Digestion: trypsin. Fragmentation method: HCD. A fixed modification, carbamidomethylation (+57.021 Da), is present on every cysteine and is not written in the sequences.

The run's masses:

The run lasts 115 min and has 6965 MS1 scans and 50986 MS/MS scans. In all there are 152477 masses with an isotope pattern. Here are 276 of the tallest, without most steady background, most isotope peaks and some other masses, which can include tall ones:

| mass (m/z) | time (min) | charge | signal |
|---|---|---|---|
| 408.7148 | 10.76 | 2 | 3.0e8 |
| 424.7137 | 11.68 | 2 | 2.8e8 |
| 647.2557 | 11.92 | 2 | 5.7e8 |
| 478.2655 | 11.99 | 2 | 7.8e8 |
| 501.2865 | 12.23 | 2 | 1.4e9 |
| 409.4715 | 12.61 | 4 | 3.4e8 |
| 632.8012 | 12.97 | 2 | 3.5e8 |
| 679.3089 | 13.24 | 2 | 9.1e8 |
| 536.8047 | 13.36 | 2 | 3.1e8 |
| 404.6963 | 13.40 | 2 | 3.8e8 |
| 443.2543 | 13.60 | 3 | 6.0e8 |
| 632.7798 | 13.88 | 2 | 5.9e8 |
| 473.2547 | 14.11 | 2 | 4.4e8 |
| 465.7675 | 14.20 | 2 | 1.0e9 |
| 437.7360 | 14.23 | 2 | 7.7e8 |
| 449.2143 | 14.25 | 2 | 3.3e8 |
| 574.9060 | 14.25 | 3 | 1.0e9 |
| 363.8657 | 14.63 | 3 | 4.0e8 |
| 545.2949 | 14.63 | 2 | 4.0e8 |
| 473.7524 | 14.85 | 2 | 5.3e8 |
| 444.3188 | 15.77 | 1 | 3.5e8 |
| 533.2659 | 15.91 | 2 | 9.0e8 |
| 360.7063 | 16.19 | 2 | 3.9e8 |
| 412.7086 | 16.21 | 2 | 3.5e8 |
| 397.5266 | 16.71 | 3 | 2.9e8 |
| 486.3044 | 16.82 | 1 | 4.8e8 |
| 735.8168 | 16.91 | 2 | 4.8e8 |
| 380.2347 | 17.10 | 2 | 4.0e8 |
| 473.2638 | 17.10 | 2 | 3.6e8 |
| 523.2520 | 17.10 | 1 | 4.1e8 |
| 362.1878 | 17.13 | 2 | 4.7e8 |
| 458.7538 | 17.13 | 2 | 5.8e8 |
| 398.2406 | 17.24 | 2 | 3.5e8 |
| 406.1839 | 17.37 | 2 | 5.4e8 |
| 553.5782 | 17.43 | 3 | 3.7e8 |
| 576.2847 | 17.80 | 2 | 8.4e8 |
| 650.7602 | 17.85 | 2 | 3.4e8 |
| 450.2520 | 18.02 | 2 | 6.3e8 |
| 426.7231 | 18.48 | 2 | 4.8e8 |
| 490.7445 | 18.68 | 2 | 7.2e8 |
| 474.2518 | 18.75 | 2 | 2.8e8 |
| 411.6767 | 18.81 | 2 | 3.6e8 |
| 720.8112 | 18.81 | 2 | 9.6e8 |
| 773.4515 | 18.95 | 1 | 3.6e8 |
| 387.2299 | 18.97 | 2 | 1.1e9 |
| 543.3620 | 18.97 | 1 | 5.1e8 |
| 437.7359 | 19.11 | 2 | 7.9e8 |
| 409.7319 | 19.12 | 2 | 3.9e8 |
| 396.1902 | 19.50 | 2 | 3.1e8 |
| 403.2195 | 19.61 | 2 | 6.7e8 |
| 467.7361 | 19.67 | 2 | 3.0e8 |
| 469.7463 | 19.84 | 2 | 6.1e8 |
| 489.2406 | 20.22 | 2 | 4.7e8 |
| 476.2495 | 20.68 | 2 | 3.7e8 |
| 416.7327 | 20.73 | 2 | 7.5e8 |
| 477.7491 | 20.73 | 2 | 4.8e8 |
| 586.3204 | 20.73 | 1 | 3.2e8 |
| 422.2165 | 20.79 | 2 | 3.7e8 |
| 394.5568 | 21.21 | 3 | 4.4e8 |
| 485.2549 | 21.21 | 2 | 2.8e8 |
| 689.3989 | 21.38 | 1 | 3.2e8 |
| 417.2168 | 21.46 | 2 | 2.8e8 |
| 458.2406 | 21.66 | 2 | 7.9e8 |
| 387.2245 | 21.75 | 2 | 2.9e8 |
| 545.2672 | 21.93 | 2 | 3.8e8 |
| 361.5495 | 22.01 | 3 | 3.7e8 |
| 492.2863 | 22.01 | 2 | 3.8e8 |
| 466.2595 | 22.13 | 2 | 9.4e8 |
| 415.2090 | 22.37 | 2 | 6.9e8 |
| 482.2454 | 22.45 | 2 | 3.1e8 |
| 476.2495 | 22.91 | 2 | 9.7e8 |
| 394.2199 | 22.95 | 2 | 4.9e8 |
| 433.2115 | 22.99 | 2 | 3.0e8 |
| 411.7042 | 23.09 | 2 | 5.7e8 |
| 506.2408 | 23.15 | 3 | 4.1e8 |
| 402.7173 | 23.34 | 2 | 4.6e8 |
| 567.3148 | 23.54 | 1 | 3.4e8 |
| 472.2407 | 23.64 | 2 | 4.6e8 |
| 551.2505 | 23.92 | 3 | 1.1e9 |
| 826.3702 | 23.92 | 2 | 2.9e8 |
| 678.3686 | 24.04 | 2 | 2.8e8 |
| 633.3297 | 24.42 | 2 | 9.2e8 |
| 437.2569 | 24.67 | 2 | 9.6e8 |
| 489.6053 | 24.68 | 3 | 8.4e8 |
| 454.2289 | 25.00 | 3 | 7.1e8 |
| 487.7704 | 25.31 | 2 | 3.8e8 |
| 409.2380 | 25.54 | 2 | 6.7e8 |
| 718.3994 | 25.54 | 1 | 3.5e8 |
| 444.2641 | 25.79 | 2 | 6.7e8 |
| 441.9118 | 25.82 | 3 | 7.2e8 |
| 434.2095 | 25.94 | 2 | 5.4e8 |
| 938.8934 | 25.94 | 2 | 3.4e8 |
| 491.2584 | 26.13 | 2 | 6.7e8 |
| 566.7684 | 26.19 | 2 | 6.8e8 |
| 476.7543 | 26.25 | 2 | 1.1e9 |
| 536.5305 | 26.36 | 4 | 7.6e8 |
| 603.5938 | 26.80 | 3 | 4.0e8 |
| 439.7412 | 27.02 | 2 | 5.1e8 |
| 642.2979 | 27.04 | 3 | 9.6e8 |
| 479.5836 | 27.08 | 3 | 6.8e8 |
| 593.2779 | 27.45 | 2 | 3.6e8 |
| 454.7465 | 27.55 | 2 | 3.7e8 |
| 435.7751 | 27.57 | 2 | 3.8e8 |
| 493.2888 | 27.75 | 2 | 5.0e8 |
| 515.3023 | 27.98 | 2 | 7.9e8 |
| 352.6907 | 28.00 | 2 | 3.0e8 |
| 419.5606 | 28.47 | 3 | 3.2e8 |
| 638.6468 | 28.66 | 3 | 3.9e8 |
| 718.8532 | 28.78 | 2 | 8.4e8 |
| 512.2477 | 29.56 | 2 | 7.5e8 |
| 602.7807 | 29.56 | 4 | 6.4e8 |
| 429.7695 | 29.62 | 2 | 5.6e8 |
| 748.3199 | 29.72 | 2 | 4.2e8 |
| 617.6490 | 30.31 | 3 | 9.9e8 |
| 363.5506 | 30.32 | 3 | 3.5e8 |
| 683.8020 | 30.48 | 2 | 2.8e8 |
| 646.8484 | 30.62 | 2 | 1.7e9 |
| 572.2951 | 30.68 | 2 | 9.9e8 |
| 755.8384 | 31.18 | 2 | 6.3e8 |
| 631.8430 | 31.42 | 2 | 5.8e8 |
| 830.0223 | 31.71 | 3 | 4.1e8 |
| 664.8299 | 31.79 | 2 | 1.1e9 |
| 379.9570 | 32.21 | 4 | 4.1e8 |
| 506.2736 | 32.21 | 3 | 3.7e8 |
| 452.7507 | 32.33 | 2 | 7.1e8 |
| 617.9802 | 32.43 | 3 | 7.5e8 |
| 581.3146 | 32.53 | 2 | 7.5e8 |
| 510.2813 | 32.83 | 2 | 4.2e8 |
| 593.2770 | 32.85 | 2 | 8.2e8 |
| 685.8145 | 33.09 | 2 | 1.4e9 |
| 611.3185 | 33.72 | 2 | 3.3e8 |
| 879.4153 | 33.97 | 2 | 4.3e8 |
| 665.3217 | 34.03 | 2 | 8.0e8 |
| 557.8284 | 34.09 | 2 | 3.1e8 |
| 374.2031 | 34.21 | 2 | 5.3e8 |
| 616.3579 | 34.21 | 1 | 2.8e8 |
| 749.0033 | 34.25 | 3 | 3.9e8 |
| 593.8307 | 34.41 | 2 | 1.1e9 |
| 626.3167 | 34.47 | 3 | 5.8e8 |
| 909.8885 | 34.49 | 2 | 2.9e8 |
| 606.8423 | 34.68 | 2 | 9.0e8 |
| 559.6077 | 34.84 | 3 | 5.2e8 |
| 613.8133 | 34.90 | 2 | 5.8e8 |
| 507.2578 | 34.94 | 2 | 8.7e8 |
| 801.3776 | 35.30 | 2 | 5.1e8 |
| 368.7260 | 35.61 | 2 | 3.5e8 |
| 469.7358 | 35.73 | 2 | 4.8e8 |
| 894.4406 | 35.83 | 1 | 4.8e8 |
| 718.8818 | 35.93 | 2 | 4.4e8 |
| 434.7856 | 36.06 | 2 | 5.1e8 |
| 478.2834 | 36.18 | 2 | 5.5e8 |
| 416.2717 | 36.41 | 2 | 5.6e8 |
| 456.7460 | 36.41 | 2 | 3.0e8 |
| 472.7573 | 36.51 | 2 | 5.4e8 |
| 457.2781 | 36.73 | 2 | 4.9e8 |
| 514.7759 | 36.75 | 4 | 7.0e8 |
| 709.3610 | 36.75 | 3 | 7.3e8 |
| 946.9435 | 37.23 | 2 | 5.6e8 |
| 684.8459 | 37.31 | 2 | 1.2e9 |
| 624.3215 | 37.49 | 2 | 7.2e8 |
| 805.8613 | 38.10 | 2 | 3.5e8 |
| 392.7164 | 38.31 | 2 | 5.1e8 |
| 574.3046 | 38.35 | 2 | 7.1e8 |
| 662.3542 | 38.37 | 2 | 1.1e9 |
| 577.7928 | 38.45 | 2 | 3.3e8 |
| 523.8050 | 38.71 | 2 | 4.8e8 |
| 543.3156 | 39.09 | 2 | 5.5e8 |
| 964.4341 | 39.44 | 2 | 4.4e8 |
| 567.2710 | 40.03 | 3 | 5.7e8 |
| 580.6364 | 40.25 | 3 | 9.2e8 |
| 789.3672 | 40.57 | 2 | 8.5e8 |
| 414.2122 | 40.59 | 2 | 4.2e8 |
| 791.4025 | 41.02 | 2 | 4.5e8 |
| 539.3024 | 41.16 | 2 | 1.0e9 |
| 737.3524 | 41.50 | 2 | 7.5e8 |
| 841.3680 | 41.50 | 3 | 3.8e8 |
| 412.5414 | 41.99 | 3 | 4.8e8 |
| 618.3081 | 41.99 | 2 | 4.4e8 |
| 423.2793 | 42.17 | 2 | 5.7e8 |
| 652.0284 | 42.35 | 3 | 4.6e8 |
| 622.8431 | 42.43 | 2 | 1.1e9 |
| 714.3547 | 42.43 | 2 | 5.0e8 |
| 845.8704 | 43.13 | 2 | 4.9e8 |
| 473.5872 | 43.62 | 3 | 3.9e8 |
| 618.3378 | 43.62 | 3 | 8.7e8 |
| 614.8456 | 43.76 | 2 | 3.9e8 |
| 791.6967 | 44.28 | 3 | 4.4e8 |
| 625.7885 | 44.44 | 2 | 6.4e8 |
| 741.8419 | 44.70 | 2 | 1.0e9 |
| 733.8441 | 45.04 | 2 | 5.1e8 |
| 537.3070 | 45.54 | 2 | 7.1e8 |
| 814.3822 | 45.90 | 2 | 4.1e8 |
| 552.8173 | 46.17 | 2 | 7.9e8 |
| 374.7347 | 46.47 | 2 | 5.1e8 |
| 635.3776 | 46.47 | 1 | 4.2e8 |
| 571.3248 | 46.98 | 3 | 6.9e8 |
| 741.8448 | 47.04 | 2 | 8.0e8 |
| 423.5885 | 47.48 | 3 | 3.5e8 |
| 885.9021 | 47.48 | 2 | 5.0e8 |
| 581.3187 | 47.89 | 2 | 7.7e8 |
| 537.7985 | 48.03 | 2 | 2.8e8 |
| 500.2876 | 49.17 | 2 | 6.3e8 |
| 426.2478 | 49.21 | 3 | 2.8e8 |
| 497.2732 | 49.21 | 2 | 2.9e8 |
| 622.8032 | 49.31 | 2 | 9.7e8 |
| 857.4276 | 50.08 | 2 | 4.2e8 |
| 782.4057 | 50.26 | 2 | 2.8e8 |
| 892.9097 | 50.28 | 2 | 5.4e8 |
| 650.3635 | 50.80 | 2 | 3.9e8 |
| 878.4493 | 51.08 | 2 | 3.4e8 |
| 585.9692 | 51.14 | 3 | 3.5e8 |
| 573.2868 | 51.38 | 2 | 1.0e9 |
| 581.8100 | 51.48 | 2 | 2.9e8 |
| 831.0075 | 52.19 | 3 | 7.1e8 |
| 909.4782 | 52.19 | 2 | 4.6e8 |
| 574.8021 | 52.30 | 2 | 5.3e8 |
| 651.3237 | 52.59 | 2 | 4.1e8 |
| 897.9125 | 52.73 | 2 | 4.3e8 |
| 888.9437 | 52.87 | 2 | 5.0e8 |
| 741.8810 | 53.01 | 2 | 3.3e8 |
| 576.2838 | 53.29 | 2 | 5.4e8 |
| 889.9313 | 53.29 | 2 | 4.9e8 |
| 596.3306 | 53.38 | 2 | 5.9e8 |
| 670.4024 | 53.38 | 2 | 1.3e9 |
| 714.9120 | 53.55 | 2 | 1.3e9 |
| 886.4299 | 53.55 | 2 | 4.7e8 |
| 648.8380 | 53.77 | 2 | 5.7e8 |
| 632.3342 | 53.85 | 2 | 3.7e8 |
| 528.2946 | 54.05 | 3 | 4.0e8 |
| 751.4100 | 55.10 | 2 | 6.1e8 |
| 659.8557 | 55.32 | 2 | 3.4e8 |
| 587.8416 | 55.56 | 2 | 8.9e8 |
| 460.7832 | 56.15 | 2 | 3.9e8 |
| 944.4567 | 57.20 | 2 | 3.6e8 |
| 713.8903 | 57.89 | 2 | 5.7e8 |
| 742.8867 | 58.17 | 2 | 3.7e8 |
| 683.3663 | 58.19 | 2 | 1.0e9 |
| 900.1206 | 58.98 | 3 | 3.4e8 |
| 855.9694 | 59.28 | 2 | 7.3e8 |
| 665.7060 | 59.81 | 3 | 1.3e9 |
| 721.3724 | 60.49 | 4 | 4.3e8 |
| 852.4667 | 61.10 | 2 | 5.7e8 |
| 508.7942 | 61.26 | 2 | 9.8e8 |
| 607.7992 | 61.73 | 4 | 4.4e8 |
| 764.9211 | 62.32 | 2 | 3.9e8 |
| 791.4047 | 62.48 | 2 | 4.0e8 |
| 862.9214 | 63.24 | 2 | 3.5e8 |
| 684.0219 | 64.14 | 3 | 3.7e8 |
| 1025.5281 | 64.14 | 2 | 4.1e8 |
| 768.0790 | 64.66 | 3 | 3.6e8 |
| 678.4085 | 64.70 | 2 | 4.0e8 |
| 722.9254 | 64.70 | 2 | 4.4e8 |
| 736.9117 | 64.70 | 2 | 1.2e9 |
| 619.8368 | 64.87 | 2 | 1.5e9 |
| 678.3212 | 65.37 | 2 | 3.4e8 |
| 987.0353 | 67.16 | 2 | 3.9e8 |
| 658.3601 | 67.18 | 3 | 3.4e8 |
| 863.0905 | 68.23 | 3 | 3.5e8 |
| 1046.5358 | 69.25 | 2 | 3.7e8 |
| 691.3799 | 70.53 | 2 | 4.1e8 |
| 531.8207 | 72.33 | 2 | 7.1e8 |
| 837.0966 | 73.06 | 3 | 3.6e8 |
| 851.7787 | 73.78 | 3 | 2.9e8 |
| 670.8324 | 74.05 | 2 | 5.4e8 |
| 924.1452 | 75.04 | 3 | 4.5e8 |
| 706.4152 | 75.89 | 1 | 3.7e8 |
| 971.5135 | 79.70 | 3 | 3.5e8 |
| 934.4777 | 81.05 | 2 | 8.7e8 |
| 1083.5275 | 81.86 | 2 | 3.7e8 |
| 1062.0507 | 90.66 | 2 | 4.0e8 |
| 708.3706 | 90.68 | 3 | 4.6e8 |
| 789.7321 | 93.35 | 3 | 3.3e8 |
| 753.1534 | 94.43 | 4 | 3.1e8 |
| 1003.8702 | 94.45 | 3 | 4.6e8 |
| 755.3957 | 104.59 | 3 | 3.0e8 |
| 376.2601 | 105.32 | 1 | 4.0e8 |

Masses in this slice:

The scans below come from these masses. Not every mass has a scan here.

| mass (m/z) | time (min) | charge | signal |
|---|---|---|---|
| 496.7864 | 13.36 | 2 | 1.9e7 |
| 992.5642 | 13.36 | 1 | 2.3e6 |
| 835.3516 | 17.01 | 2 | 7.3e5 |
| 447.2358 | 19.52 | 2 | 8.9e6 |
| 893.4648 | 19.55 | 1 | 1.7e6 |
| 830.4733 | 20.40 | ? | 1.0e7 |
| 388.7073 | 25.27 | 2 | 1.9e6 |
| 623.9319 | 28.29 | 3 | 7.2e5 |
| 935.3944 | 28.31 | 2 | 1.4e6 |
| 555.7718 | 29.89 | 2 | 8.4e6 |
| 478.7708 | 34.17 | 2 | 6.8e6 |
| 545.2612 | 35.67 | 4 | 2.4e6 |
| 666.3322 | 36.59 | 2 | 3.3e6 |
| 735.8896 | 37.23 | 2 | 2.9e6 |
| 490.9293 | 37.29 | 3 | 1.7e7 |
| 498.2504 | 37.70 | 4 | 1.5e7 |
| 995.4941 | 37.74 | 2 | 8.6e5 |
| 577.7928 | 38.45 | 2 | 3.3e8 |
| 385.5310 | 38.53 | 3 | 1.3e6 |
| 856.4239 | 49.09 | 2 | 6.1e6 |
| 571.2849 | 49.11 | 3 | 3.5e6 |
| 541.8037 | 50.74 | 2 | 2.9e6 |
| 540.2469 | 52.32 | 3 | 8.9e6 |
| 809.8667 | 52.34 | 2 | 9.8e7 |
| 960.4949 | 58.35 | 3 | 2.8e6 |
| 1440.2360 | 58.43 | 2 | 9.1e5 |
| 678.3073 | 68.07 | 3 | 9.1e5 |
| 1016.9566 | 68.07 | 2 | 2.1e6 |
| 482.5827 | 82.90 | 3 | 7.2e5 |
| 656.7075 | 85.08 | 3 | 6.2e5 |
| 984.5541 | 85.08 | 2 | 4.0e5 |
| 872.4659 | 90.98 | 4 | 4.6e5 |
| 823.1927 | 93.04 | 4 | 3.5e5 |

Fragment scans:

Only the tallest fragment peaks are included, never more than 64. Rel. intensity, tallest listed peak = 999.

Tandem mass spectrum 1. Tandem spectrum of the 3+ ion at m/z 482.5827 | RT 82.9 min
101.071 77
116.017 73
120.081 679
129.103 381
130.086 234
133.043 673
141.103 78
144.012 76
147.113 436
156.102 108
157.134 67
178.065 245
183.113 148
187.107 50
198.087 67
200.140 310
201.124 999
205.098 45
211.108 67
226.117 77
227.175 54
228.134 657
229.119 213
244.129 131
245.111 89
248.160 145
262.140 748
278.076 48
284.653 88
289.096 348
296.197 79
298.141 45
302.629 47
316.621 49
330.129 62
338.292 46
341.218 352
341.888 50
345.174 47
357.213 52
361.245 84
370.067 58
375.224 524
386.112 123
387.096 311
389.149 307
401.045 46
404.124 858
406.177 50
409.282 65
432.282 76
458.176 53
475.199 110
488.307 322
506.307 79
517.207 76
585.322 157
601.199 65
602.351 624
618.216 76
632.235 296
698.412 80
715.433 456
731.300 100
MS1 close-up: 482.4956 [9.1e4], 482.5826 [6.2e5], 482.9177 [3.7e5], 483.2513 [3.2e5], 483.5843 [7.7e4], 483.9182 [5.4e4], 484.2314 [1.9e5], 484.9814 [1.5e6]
Candidate sequences:
* DICQDVLNLLDK [99%]
Annotation:
ion	m/z
y1	147.11
y2	262.14
y3	375.22
y4	488.31
y5	602.35
y6	715.43
b2	229.12
b3	389.15
b4	517.21
b5	632.24
b6	731.30
y1-H2O	129.10
y1-NH3	130.09
y2-H2O	244.13
y2-NH3	245.11
y3-H2O	357.21
y5-NH3	585.32
y6-NH3	698.41
b2-H2O	211.11
a2	201.12
internal LN-CO	200.14
internal LL	227.18
internal LN	228.13
internal CQ	289.10
internal LNL	341.22
internal CQD	404.12
Q immonium	101.07
C(cam) immonium	133.04

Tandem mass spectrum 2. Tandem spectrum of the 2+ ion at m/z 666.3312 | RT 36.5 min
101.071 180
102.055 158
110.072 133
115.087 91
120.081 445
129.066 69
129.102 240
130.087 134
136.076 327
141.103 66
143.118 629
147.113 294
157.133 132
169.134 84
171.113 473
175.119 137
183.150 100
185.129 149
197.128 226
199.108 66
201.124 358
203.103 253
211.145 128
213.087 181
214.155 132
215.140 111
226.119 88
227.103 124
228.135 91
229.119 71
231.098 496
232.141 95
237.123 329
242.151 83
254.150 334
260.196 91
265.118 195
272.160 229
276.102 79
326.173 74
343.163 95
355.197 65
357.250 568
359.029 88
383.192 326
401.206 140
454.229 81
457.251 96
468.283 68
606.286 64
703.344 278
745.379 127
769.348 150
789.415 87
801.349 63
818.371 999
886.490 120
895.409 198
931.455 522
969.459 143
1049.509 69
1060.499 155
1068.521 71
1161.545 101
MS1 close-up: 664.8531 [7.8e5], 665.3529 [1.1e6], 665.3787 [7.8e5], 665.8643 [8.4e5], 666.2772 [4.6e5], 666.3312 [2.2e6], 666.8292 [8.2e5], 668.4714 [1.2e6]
Candidate sequences:
* GLTEIN[Deamidated]GCEPLK [99%]
Annotation:
ion	m/z
y1	147.11
y2	260.20
y3	357.25
y6	703.34
y7	818.37
y8	931.46
y9	1060.50
y10	1161.55
b2	171.11
b3	272.16
b4	401.21
y1-H2O	129.10
y1-NH3	130.09
y4-H2O	468.28
y7-NH3	801.35
b3-H2O	254.15
b4-H2O	383.19
a2	143.12
internal PL-CO	183.15
internal LT-H2O	197.13
internal EP-CO	199.11
internal IN[Deamidated]-CO	201.12
internal TE-CO	203.10
internal PL	211.15
internal TE-H2O	213.09
internal LT	215.14
internal EP	227.10
internal IN[Deamidated]	229.12
internal TE	231.10
E immonium	102.06

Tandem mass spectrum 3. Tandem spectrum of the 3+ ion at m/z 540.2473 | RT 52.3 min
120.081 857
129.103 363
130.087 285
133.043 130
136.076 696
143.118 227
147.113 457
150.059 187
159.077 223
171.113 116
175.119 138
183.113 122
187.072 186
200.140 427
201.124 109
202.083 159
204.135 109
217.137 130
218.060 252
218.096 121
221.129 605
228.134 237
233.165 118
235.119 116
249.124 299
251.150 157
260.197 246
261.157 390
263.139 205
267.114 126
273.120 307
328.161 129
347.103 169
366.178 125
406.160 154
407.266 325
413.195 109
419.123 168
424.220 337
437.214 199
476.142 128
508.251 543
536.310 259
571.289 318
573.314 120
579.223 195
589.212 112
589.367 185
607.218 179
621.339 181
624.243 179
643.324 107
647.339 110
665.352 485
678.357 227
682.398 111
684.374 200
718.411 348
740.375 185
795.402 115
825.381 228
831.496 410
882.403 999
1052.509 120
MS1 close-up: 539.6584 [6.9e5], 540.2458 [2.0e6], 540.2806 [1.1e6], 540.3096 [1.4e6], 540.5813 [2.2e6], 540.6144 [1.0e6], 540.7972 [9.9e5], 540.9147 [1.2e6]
Candidate sequences:
* ASNMYGIGCEEFLK [99%]
Annotation:
ion	m/z
y1	147.11
y2	260.20
y3	407.27
y3++	204.14
y4	536.31
y5	665.35
y6	825.38
y6++	413.20
y7	882.40
y9	1052.51
b2	159.08
b3	273.12
b6	624.24
y1-H2O	129.10
y1-NH3	130.09
y5-H2O	647.34
b6-NH3	607.22
internal GIG	228.13
internal GCE	347.10
internal EEF	406.16
internal CEE	419.12
internal GCEE	476.14
F immonium	120.08
C(cam) immonium	133.04
Y immonium	136.08

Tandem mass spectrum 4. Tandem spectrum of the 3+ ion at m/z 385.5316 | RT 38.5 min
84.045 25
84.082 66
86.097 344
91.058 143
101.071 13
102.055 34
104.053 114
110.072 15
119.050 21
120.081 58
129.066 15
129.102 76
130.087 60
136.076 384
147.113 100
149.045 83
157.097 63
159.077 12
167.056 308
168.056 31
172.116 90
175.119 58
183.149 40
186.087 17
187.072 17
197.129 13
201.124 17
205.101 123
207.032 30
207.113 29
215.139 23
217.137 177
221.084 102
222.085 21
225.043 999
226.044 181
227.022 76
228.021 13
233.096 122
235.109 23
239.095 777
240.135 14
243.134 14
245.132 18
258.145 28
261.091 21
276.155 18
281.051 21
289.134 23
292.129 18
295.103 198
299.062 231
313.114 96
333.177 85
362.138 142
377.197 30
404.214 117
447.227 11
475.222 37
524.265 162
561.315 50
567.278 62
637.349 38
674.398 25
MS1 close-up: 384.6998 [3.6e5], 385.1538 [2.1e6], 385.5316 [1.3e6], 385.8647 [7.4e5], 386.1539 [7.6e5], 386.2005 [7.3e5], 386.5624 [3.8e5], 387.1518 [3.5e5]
Candidate sequences:
* TMELIYAGEK [99%]
Annotation:
ion	m/z
y1	147.11
y2	276.16
y3	333.18
y4	404.21
y5	567.28
b2	233.10
b3	362.14
b4	475.22
y1-H2O	129.10
y1-NH3	130.09
y2-H2O	258.15
a2	205.10
a4	447.23
internal YAG	292.13
E-H2O immonium	84.05
K-NH3 immonium	84.08
L/I immonium	86.10
E immonium	102.06
M immonium	104.05
Y immonium	136.08

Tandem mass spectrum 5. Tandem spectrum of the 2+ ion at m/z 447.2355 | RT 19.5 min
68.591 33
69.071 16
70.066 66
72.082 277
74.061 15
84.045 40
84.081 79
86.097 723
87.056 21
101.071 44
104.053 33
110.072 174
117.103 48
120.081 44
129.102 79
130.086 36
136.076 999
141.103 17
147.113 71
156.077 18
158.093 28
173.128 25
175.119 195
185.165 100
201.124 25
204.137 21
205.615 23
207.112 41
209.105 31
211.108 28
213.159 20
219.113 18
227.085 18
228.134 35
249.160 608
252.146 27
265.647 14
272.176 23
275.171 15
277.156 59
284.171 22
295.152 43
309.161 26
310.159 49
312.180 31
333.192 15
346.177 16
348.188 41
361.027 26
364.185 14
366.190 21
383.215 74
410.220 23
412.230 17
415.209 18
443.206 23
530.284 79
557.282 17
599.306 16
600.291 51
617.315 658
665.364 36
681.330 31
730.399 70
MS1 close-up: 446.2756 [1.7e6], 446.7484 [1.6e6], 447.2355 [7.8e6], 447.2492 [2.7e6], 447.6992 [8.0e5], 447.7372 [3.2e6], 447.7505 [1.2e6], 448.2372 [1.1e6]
Candidate sequences:
* YISFAHR [99%]
Annotation:
ion	m/z
y1	175.12
y2	312.18
y3	383.22
y4	530.28
y4++	265.65
y5	617.32
y5++	309.16
y6	730.40
b2	277.16
b3	364.19
y1-NH3	158.09
y2-NH3	295.15
y3-NH3	366.19
y5-H2O	599.31
y5-NH3	600.29
b3-H2O	346.18
a2	249.16
internal IS-CO	173.13
internal IS	201.12
internal AH	209.11
internal FA	219.11
internal SFAH	443.21
L/I immonium	86.10
H immonium	110.07
F immonium	120.08
Y immonium	136.08

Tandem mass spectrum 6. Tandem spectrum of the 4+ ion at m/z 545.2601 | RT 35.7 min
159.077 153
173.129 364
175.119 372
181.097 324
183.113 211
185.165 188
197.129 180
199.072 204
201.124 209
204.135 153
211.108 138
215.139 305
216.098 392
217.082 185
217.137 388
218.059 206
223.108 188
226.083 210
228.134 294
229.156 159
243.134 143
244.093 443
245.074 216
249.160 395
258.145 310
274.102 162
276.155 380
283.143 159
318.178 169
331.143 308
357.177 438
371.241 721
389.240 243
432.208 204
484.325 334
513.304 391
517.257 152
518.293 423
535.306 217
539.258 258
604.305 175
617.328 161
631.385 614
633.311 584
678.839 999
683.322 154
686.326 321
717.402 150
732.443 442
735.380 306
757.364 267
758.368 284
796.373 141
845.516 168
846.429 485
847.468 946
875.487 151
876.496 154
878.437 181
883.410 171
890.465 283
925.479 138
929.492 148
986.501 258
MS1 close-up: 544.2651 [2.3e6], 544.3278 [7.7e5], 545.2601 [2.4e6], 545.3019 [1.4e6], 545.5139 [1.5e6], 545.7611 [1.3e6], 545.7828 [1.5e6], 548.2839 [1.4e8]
Candidate sequences:
* LNEIYVHHTGMSYDEIEK [90%]
Annotation:
ion	m/z
y2	276.16
y3	389.24
y5	633.31
y6	796.37
y7	883.41
b2	228.13
b3	357.18
y2-H2O	258.15
b2-NH3	211.11
b12-NH3++	683.32

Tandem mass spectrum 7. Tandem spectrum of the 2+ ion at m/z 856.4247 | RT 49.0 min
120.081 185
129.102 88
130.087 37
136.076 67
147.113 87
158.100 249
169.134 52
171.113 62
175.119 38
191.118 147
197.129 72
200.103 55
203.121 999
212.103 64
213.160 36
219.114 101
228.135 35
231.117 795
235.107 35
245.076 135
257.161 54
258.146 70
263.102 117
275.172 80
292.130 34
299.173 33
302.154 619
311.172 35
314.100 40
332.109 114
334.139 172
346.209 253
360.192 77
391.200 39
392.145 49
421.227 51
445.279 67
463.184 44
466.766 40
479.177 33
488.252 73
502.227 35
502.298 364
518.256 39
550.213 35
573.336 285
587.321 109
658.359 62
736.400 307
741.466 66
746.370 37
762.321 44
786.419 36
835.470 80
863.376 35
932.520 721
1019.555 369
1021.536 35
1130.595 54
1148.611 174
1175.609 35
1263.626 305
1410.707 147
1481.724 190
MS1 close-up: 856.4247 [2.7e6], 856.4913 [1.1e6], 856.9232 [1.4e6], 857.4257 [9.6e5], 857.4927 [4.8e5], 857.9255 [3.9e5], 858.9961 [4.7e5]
Candidate sequences:
* MVAFDESPVYAGVAQK [99%]
Annotation:
ion	m/z
y1	147.11
y2	275.17
y3	346.21
y4	445.28
y5	502.30
y6	573.34
y7	736.40
y8	835.47
y9	932.52
y9++	466.77
y10	1019.56
y12	1263.63
y13	1410.71
y14	1481.72
b2	231.12
b3	302.15
y1-H2O	129.10
y1-NH3	130.09
y2-H2O	257.16
y2-NH3	258.15
y11-H2O	1130.60
b7-H2O	762.32
a2	203.12
internal PV-CO	169.13
internal VA	171.11
internal AF-CO	191.12
internal PV	197.13
internal AQ	200.10
internal AF	219.11
internal AGV	228.14
internal YA	235.11
internal DE	245.08
internal FD	263.10
internal YAG	292.13
internal VAQ	299.17
internal DES-H2O	314.10
internal DES	332.11
internal AFD	334.14
internal PVY	360.19
internal VYAG	391.20
internal FDE	392.15
internal AFDE	463.18
internal FDES	479.18
internal PVYAG	488.25
internal PVYAGV	587.32
F immonium	120.08
Y immonium	136.08

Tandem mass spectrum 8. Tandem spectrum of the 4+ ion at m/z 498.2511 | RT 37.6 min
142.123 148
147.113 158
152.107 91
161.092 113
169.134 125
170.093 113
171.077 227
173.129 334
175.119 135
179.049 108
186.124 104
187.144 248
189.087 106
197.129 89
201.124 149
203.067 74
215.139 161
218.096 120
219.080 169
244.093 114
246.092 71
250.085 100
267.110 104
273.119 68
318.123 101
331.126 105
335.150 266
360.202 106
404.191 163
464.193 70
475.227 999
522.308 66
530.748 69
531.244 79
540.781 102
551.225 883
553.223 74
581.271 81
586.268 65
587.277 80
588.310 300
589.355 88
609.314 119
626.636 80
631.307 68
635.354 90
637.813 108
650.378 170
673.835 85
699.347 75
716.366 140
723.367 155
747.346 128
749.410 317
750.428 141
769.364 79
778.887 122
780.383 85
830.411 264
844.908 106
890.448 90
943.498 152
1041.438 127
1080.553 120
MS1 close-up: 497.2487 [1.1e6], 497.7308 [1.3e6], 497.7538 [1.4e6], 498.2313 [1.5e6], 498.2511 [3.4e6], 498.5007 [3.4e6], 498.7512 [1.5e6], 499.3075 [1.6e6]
Candidate sequences:
* LTSDQVEHHLNQIANRD [99%]
Annotation:
ion	m/z
y3	404.19
y4	475.23
y5	588.31
y6	716.37
y7	830.41
y8	943.50
y9	1080.55
y9++	540.78
y10++	609.31
y11++	673.84
y12++	723.37
y14++	844.91
b2	215.14
b11++	637.81
y2-NH3	273.12
y6-NH3	699.35
y13-NH3++	778.89
b2-H2O	197.13
a2	187.14
internal SDQ	331.13

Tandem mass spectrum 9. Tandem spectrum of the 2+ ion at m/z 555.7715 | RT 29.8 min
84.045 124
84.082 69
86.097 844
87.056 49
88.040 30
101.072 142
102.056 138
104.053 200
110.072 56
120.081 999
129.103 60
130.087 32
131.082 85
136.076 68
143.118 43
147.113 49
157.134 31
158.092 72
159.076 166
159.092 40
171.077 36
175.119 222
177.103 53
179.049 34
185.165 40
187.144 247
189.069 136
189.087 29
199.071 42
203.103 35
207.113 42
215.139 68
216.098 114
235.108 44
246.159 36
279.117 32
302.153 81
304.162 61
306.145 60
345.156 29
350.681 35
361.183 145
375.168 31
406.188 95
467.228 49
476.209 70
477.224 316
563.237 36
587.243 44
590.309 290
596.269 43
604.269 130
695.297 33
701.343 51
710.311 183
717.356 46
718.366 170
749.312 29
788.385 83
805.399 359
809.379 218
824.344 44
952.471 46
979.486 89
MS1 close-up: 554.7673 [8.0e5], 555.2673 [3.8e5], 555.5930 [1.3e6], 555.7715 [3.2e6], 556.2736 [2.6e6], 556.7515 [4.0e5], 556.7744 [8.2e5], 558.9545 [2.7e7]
Candidate sequences:
* TGFSQLACAR [99%]
Annotation:
ion	m/z
y1	175.12
y2	246.16
y3	406.19
y4	477.22
y5	590.31
y6	718.37
y7	805.40
y8	952.47
b2	159.08
b3	306.15
y1-NH3	158.09
y6-NH3	701.34
b4-H2O	375.17
a2	131.08
internal FS-CO	207.11
internal SQ	216.10
internal FS	235.11
Q-NH3 immonium	84.05
L/I immonium	86.10
Q immonium	101.07
F immonium	120.08

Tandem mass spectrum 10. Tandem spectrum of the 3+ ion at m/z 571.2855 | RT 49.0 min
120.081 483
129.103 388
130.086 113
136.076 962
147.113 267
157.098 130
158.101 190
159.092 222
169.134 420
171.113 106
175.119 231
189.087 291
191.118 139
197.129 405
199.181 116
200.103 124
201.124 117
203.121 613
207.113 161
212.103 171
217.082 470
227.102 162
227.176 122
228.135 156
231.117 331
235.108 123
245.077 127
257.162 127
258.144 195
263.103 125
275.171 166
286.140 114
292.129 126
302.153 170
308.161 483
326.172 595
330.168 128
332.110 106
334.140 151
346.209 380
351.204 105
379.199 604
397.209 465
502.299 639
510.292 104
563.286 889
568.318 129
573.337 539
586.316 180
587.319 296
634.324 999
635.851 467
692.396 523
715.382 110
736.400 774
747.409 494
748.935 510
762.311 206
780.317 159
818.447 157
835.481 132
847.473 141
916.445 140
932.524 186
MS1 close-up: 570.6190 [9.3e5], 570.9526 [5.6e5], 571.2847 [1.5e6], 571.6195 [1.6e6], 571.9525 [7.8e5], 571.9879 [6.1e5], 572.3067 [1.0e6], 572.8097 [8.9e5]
The same neutral mass as scan 7, in a different charge state and at about the same time. Recurring here: that scan's b3, y1, y2, y3, y5, y6, y7 and y9.
Candidate sequences:
* MVAFDESPVYAGVAQK [99%]
Annotation:
ion	m/z
y1	147.11
y2	275.17
y3	346.21
y5	502.30
y6	573.34
y7	736.40
y9	932.52
b2	231.12
b3	302.15
b7	780.32
y1-H2O	129.10
y1-NH3	130.09
y2-H2O	257.16
y2-NH3	258.14
y8-NH3	818.45
b7-H2O	762.31
a2	203.12
internal AGV	228.14
internal YAG	292.13
internal DES	332.11
internal AFD	334.14
internal PVYAGV	587.32
F immonium	120.08
Y immonium	136.08

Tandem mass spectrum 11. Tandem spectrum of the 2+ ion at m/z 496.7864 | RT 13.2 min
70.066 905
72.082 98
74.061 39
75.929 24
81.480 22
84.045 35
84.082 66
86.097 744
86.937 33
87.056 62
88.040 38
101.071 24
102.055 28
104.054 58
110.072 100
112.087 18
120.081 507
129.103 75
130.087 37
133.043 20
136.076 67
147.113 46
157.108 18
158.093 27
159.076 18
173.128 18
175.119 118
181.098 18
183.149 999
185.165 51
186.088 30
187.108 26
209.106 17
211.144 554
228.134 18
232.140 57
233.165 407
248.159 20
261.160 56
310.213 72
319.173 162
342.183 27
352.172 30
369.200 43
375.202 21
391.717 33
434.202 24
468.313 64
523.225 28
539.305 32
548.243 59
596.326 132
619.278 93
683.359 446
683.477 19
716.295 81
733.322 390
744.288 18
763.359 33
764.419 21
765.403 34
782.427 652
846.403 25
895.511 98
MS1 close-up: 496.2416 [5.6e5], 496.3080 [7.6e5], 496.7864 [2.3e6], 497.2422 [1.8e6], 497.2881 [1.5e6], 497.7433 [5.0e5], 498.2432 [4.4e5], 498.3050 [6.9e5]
Candidate sequences:
* PIVSGGIHGR [99%]
Annotation:
ion	m/z
y1	175.12
y2	232.14
y3	369.20
y5	539.31
y6	596.33
y7	683.36
y7++	342.18
y8	782.43
y8++	391.72
y9	895.51
b2	211.14
b3	310.21
y1-H2O	157.11
y1-NH3	158.09
y3-NH3	352.17
y8-H2O	764.42
y8-NH3	765.40
a2	183.15
internal VS	187.11
internal GGI	228.13
P immonium	70.07
V immonium	72.08
L/I immonium	86.10
H immonium	110.07
R-NH3 immonium	112.09

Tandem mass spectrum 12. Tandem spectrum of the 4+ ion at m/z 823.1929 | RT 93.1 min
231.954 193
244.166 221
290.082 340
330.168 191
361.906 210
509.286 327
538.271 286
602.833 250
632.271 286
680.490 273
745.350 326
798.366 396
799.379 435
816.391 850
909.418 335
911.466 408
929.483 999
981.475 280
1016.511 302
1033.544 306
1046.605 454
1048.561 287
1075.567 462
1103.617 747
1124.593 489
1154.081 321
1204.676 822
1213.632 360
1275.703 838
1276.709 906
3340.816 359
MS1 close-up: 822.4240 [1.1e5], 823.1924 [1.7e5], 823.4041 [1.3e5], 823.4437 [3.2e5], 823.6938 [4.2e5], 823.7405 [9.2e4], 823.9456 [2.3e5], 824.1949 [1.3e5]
Candidate sequences:
* QTLCEIALIVTDSELNTIATGPDIVIHQPK [90%]
Annotation:
ion	m/z
y2	244.17
y4	509.29
y9	1046.61
y10	1103.62
y11	1204.68
y11++	602.83
y12	1275.70
y21++	1124.59
b5	632.27
b6	745.35
b7	816.39
b8	929.48
b7-H2O	798.37
b7-NH3	799.38
b8-H2O	911.47
internal CE	290.08
internal SEL	330.17
y12 isotope	1276.71

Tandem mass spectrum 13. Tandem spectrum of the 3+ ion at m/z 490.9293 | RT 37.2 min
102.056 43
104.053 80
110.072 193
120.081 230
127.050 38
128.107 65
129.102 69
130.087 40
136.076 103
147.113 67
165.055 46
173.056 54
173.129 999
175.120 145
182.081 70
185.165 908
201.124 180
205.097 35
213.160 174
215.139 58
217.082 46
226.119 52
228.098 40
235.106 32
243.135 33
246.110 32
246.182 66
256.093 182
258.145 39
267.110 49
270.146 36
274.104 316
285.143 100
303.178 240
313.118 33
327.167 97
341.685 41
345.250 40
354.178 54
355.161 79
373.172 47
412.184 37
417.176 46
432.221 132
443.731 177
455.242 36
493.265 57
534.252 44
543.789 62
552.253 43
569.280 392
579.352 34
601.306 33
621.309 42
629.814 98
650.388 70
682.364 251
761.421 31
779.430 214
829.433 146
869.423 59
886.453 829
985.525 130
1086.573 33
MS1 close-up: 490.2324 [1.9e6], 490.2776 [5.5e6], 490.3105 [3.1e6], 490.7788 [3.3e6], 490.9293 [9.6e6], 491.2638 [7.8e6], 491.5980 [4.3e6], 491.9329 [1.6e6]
Candidate sequences:
* LVGDTVGFIHEQR [99%]
Annotation:
ion	m/z
y1	175.12
y2	303.18
y3	432.22
y4	569.28
y4++	285.14
y5	682.36
y5++	341.69
y6	829.43
y7	886.45
y7++	443.73
y8	985.53
y8++	493.27
y9	1086.57
y9++	543.79
y10++	601.31
y11++	629.81
b2	213.16
y4-NH3	552.25
y7-NH3	869.42
a2	185.17
internal GD	173.06
internal GF	205.10
internal DT	217.08
internal GDT-H2O	256.09
internal TVG	258.15
internal HE	267.11
internal GDT	274.10
internal VGDT	373.17
internal GFIH	455.24
E immonium	102.06
H immonium	110.07
F immonium	120.08
Looks chimeric with: SIEASFVVK, 2+, precursor 490.28. Ions: y1 147.11, b2 201.12, y2 246.18, y3 345.25, y5 579.35, y6 650.39, y7 779.43

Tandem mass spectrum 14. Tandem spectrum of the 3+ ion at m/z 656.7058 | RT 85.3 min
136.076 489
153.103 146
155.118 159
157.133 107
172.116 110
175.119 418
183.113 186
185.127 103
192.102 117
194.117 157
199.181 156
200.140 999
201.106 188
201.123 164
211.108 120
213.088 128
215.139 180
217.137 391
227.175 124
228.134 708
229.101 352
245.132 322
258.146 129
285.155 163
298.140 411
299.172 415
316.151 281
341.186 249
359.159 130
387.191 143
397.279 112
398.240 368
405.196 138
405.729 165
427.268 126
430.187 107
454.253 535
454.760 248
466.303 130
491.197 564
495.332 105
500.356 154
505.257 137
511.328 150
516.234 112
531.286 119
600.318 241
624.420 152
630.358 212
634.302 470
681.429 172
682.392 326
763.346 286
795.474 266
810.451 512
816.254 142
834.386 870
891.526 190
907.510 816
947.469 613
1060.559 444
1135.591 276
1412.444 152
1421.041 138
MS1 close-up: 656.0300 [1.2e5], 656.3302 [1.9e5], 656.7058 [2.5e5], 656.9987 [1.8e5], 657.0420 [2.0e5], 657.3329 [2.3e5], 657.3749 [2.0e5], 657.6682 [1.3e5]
Candidate sequences:
* NIAVGGGLLLLLAETQEEK [99%]
Annotation:
ion	m/z
y3	405.20
y5	634.30
y6	763.35
y7	834.39
y8	947.47
y9	1060.56
b2	228.13
b3	299.17
b4	398.24
b8	682.39
b9	795.47
y2-H2O	258.15
y3-H2O	387.19
y4-NH3	516.23
b2-NH3	211.11
b10-NH3	891.53
a2	200.14
internal AVGG	285.16
internal ETQ	359.16
internal GLLL	397.28

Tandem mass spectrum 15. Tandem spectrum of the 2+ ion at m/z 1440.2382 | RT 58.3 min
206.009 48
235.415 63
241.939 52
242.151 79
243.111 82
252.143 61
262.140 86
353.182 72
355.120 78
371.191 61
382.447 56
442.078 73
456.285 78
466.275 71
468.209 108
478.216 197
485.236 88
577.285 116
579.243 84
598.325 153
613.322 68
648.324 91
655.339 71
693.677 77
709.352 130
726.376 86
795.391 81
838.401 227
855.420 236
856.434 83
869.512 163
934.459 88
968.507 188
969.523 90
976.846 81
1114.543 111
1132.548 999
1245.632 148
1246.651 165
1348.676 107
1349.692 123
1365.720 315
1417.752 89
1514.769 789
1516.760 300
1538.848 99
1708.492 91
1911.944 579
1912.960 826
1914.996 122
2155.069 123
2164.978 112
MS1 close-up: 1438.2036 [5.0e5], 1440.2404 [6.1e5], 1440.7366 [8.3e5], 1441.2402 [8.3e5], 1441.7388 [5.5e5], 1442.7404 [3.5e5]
Candidate sequences:
* AGIELNQELPSNVPTALPTGTQAVSEDK [95%]
Annotation:
ion	m/z
y2	262.14
y4	478.22
y5	577.29
y6	648.32
y9	934.46
y11	1132.55
y12	1245.63
y14++	709.35
y15	1514.77
y19	1911.94
b3	242.15
b4	371.19
b6	598.33
b7	726.38
b8	855.42
b9	968.51
b13	1365.72
y11-H2O	1114.54
y24-NH3++	1246.65
b4-H2O	353.18
b5-H2O	466.28
b8-NH3	838.40
b13-NH3	1348.68
internal NQ	243.11
internal ELNQ	485.24
y19 isotope	1912.96

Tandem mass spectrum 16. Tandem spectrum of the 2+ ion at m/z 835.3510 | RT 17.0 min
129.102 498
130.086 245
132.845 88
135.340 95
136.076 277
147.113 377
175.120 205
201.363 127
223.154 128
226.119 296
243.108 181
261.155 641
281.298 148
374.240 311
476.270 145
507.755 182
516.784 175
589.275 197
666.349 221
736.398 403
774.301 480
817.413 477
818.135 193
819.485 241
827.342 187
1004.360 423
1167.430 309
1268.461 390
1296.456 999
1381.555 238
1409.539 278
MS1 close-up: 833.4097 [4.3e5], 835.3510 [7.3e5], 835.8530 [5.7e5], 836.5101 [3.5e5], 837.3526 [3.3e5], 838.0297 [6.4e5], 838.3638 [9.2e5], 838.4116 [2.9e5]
Candidate sequences:
* DRDTGNDDDYEINK [90%]
Annotation:
ion	m/z
y1	147.11
y2	261.16
y3	374.24
y5	666.35
b7	774.30
b9	1004.36
b10	1167.43
b11	1296.46
b12	1409.54
y1-H2O	129.10
y1-NH3	130.09
y12-NH3	1381.56
a11	1268.46
Y immonium	136.08

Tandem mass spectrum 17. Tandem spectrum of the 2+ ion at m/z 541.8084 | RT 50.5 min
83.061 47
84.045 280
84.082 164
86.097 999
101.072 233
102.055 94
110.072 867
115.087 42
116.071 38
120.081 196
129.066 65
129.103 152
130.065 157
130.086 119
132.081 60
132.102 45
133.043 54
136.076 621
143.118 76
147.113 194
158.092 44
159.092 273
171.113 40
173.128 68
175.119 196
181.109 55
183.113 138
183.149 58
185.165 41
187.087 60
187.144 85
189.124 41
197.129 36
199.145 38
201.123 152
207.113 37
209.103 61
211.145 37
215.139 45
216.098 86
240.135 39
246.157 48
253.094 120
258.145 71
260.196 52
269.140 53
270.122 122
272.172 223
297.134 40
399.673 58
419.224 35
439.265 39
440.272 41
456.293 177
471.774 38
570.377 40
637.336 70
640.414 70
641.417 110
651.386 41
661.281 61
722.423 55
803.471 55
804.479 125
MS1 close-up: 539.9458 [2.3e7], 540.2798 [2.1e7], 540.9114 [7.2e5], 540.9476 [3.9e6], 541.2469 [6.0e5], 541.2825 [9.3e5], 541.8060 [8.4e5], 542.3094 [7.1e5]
Candidate sequences:
* HDSIIAWLK [25%]
Annotation:
ion	m/z
y1	147.11
y2	260.20
b2	253.09
b6	637.34
y1-H2O	129.10
y1-NH3	130.09
K-NH3 immonium	84.08
L/I immonium	86.10
H immonium	110.07
W immonium	159.09

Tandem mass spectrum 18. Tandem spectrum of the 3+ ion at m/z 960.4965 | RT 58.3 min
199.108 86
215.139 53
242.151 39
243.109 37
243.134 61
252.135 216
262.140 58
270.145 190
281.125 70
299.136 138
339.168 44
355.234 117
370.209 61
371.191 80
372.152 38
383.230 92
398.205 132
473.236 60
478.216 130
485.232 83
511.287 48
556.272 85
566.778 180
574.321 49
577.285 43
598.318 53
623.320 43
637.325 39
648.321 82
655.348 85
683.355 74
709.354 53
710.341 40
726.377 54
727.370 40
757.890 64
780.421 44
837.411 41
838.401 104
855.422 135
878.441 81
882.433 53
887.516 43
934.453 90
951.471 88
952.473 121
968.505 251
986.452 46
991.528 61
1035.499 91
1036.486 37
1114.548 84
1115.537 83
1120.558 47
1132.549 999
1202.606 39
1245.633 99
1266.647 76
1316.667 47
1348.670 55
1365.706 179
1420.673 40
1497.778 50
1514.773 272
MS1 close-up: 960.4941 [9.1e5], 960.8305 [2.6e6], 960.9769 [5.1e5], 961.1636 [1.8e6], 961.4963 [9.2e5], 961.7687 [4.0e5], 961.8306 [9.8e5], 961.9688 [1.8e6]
The same neutral mass as scan 15, at another charge and at about the same time. Recurring here: scan 15's y2, y4, y5, y6, y9, y11, y12 and y15.
Candidate sequences:
* AGIELNQELPSNVPTALPTGTQAVSEDK [99%]
Annotation:
ion	m/z
y2	262.14
y4	478.22
y5	577.29
y6	648.32
y9	934.45
y10	1035.50
y11	1132.55
y11++	566.78
y12	1245.63
y12++	623.32
y13	1316.67
y15	1514.77
y15++	757.89
b3	242.15
b4	371.19
b6	598.32
b7	726.38
b8	855.42
b9	968.51
b12	1266.65
b13	1365.71
y11-H2O	1114.55
b8-H2O	837.41
b8-NH3	838.40
b9-NH3	951.47
b13-NH3	1348.67
internal PT	199.11
internal IE-CO	215.14
internal NQ	243.11
internal IE	243.13
internal PTA-H2O	252.14
internal PTA	270.15
internal PSN-H2O	281.13
internal PSN	299.14
internal NQE	372.15
internal PTAL	383.23
internal PSNV	398.21
internal PTGTQA	556.27

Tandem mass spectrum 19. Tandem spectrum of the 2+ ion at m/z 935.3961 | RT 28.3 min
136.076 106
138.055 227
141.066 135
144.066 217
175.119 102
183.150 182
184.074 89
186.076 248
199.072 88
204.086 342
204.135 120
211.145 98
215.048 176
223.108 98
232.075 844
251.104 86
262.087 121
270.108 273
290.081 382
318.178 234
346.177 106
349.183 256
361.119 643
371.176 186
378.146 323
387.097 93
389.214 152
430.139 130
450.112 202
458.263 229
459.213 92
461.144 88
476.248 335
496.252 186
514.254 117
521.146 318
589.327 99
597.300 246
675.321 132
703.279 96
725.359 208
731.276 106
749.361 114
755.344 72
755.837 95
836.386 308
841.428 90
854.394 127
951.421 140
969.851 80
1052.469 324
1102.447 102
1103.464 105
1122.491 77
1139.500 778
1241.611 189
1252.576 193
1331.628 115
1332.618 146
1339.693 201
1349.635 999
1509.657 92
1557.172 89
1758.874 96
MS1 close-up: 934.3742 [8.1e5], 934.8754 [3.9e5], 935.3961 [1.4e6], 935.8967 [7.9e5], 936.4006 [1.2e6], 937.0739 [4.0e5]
Candidate sequences:
* ACECPISTDSCLSANGK [99%]
Annotation:
ion	m/z
y2	204.14
y3	318.18
y4	389.21
y5	476.25
y6	589.33
y7	749.36
y8	836.39
y9	951.42
y10	1052.47
y11	1139.50
y12	1252.58
y13	1349.64
y13++	675.32
y14	1509.66
y14++	755.34
b2	232.08
b3	361.12
b4	521.15
b6	731.28
y5-NH3	459.21
y11-NH3	1122.49
y13-H2O	1331.63
y13-NH3	1332.62
internal PI-CO	183.15
internal PI	211.15
internal CE-CO	262.09
internal CE	290.08
internal CPI	371.18
internal CEC	450.11
internal PISTD	514.25

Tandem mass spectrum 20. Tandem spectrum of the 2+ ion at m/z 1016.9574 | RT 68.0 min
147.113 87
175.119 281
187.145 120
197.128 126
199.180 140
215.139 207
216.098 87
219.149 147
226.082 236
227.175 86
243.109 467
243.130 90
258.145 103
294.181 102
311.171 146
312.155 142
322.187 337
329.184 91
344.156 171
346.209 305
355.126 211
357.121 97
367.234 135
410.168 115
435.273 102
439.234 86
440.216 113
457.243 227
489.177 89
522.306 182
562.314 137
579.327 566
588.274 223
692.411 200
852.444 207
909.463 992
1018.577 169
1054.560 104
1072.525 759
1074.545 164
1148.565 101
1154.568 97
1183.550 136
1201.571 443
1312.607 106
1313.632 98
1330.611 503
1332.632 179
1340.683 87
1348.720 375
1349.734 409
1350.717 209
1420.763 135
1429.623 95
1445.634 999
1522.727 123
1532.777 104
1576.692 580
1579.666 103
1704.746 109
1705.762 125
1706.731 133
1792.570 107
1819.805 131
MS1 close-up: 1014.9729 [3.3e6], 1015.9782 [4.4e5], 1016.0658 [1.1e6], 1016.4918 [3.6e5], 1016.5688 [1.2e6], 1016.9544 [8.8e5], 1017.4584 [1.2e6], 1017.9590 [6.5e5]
Candidate sequences:
* LTNQMDEEYGCLGSLFR [99%]
Annotation:
ion	m/z
y1	175.12
y2	322.19
y3	435.27
y4	522.31
y5	579.33
y6	692.41
y7	852.44
y8	909.46
y9	1072.53
y10	1201.57
y11	1330.61
y12	1445.63
y13	1576.69
y14	1704.75
b2	215.14
b3	329.18
b4	457.24
b5	588.27
y10-H2O	1183.55
y11-H2O	1312.61
b2-H2O	197.13
b3-H2O	311.17
b3-NH3	312.16
b4-H2O	439.23
b4-NH3	440.22
a2	187.15
internal TN	216.10
internal NQ	243.11
internal LGS	258.15
internal TNQ	344.16
internal NQMD	489.18
y14 isotope	1705.76

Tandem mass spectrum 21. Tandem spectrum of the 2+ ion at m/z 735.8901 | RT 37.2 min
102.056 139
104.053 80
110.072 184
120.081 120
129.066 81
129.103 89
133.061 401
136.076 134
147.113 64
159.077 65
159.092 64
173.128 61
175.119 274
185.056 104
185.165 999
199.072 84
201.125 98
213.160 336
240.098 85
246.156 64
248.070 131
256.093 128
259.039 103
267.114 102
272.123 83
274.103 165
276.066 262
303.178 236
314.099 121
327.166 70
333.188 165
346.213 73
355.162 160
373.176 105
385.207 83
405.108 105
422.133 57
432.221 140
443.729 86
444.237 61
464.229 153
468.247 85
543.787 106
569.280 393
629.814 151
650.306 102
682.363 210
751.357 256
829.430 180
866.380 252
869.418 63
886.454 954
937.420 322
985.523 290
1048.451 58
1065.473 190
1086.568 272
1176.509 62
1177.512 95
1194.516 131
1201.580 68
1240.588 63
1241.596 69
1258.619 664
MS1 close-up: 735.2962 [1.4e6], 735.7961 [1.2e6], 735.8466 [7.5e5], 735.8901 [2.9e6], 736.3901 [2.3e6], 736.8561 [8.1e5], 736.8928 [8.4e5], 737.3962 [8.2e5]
The same neutral mass as scan 13, in a different charge state and at about the same time. Shared peaks include that scan's y5, y6, y7, y7++, y8, y9, y9++ and y11++.
Candidate sequences:
* LVGDTVGFIHEQR [99%]
Annotation:
ion	m/z
y1	175.12
y2	303.18
y3	432.22
y4	569.28
y5	682.36
y6	829.43
y7	886.45
y7++	443.73
y8	985.52
y9	1086.57
y9++	543.79
y11	1258.62
y11++	629.81
b2	213.16
b4	385.21
y11-NH3	1241.60
b5-H2O	468.25
a2	185.17
internal TV-CO	173.13
internal TV	201.13
internal GDT-H2O	256.09
internal VGD	272.12
internal GDT	274.10
E immonium	102.06
H immonium	110.07
F immonium	120.08
Looks chimeric with: DCEQADTWMSAR, 2+, precursor 735.29. Ions: y2 246.16, b2 276.07, y3 333.19, b3 405.11, y4 464.23, y5 650.31, y6 751.36, y7 866.38, y8 937.42, y9 1065.47, y10 1194.52

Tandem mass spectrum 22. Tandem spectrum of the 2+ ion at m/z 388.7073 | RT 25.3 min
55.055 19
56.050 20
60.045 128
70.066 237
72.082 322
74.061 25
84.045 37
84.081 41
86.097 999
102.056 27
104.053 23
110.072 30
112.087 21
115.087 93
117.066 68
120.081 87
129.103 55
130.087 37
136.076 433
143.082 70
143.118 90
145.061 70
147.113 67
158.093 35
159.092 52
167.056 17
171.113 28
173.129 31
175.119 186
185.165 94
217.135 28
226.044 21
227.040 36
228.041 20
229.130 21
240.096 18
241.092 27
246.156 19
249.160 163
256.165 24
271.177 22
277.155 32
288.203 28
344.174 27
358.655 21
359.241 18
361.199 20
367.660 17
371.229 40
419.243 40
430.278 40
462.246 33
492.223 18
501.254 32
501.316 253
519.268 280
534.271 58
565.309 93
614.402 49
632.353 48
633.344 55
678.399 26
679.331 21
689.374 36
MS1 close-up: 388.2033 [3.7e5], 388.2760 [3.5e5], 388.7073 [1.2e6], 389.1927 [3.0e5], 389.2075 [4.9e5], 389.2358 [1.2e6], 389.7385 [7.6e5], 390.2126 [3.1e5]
Candidate sequences:
* SGLGTWR [99%]
Annotation:
ion	m/z
y1	175.12
y2	361.20
y3	462.25
y4	519.27
y5	632.35
y6	689.37
b2	145.06
y1-NH3	158.09
y2-NH3	344.17
y4-H2O	501.25
a1	60.05
a2	117.07
T immonium	74.06
L/I immonium	86.10
R-NH3 immonium	112.09
W immonium	159.09

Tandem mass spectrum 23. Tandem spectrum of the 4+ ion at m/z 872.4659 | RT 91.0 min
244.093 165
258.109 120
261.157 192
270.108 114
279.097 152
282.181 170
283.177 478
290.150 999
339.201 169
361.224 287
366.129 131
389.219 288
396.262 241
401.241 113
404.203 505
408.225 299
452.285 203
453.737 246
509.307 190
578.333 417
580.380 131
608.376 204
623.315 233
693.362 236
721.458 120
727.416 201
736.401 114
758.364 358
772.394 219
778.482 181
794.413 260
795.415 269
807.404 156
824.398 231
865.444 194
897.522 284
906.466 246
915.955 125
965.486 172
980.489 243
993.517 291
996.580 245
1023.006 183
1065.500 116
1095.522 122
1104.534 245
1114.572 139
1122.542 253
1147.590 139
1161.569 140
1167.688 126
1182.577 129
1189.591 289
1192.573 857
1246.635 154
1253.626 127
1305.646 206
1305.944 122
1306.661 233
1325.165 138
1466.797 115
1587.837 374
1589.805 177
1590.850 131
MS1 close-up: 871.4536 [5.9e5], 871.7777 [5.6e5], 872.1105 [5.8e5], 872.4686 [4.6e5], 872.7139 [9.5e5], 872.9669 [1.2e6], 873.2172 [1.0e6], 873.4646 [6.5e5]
Candidate sequences:
* FAAVPLAGLGVIGIYDVNEPGKLPDGVMDGIFNK [99%]
Annotation:
ion	m/z
y2	261.16
y3	408.23
y5	578.33
y6	693.36
y7	824.40
y9	980.49
y10	1095.52
y11	1192.57
y12	1305.65
y15	1587.84
y15++	794.41
y17++	915.96
y18++	965.49
y19++	1023.01
y20++	1104.53
y22++	1189.59
b3	290.15
b4	389.22
b8	727.42
b10	897.52
b11	996.58
y31-NH3++	1590.85
a4	361.22
internal NE	244.09
internal PDG	270.11
internal YD	279.10
internal PLA	282.18
internal PGK	283.18
internal AAVP	339.20
internal PGKL	396.26
internal PLAGL	452.29
internal PLAGLG	509.31
y12 isotope	1306.66

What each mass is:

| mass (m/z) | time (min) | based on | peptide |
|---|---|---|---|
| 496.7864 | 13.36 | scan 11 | PIVSGGIHGR |
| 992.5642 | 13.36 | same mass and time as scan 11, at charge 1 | PIVSGGIHGR |
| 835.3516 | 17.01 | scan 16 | DRDTGNDDDYEINK |
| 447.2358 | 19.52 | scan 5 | YISFAHR |
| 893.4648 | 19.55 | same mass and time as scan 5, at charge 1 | YISFAHR |
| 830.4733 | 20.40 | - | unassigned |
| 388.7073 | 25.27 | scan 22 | SGLGTWR |
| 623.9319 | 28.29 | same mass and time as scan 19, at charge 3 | ACECPISTDSCLSANGK |
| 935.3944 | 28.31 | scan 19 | ACECPISTDSCLSANGK |
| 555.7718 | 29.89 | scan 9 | TGFSQLACAR |
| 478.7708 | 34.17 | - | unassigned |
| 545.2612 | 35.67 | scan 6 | LNEIYVHHTGMSYDEIEK |
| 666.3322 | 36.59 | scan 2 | GLTEIN[Deamidated]GCEPLK |
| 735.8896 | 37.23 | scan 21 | LVGDTVGFIHEQR |
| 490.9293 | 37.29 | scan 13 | LVGDTVGFIHEQR |
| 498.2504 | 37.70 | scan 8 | LTSDQVEHHLNQIANRD |
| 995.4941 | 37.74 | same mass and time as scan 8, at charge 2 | LTSDQVEHHLNQIANRD |
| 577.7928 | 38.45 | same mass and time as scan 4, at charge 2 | TMELIYAGEK |
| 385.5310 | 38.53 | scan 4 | TMELIYAGEK |
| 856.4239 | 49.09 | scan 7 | MVAFDESPVYAGVAQK |
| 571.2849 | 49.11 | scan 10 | MVAFDESPVYAGVAQK |
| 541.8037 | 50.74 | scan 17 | HDSIIAWLK (only a guess) |
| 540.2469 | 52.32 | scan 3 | ASNMYGIGCEEFLK |
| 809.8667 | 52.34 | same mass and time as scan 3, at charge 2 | ASNMYGIGCEEFLK |
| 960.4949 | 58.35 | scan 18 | AGIELNQELPSNVPTALPTGTQAVSEDK |
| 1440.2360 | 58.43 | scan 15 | AGIELNQELPSNVPTALPTGTQAVSEDK |
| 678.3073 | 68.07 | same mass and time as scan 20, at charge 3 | LTNQMDEEYGCLGSLFR |
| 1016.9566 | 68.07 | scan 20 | LTNQMDEEYGCLGSLFR |
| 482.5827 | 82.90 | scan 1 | DICQDVLNLLDK |
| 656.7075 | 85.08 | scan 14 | NIAVGGGLLLLLAETQEEK |
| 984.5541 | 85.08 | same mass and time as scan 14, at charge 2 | NIAVGGGLLLLLAETQEEK |
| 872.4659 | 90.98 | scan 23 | FAAVPLAGLGVIGIYDVNEPGKLPDGVMDGIFNK |
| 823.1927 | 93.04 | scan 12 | QTLCEIALIVTDSELNTIATGPDIVIHQPK |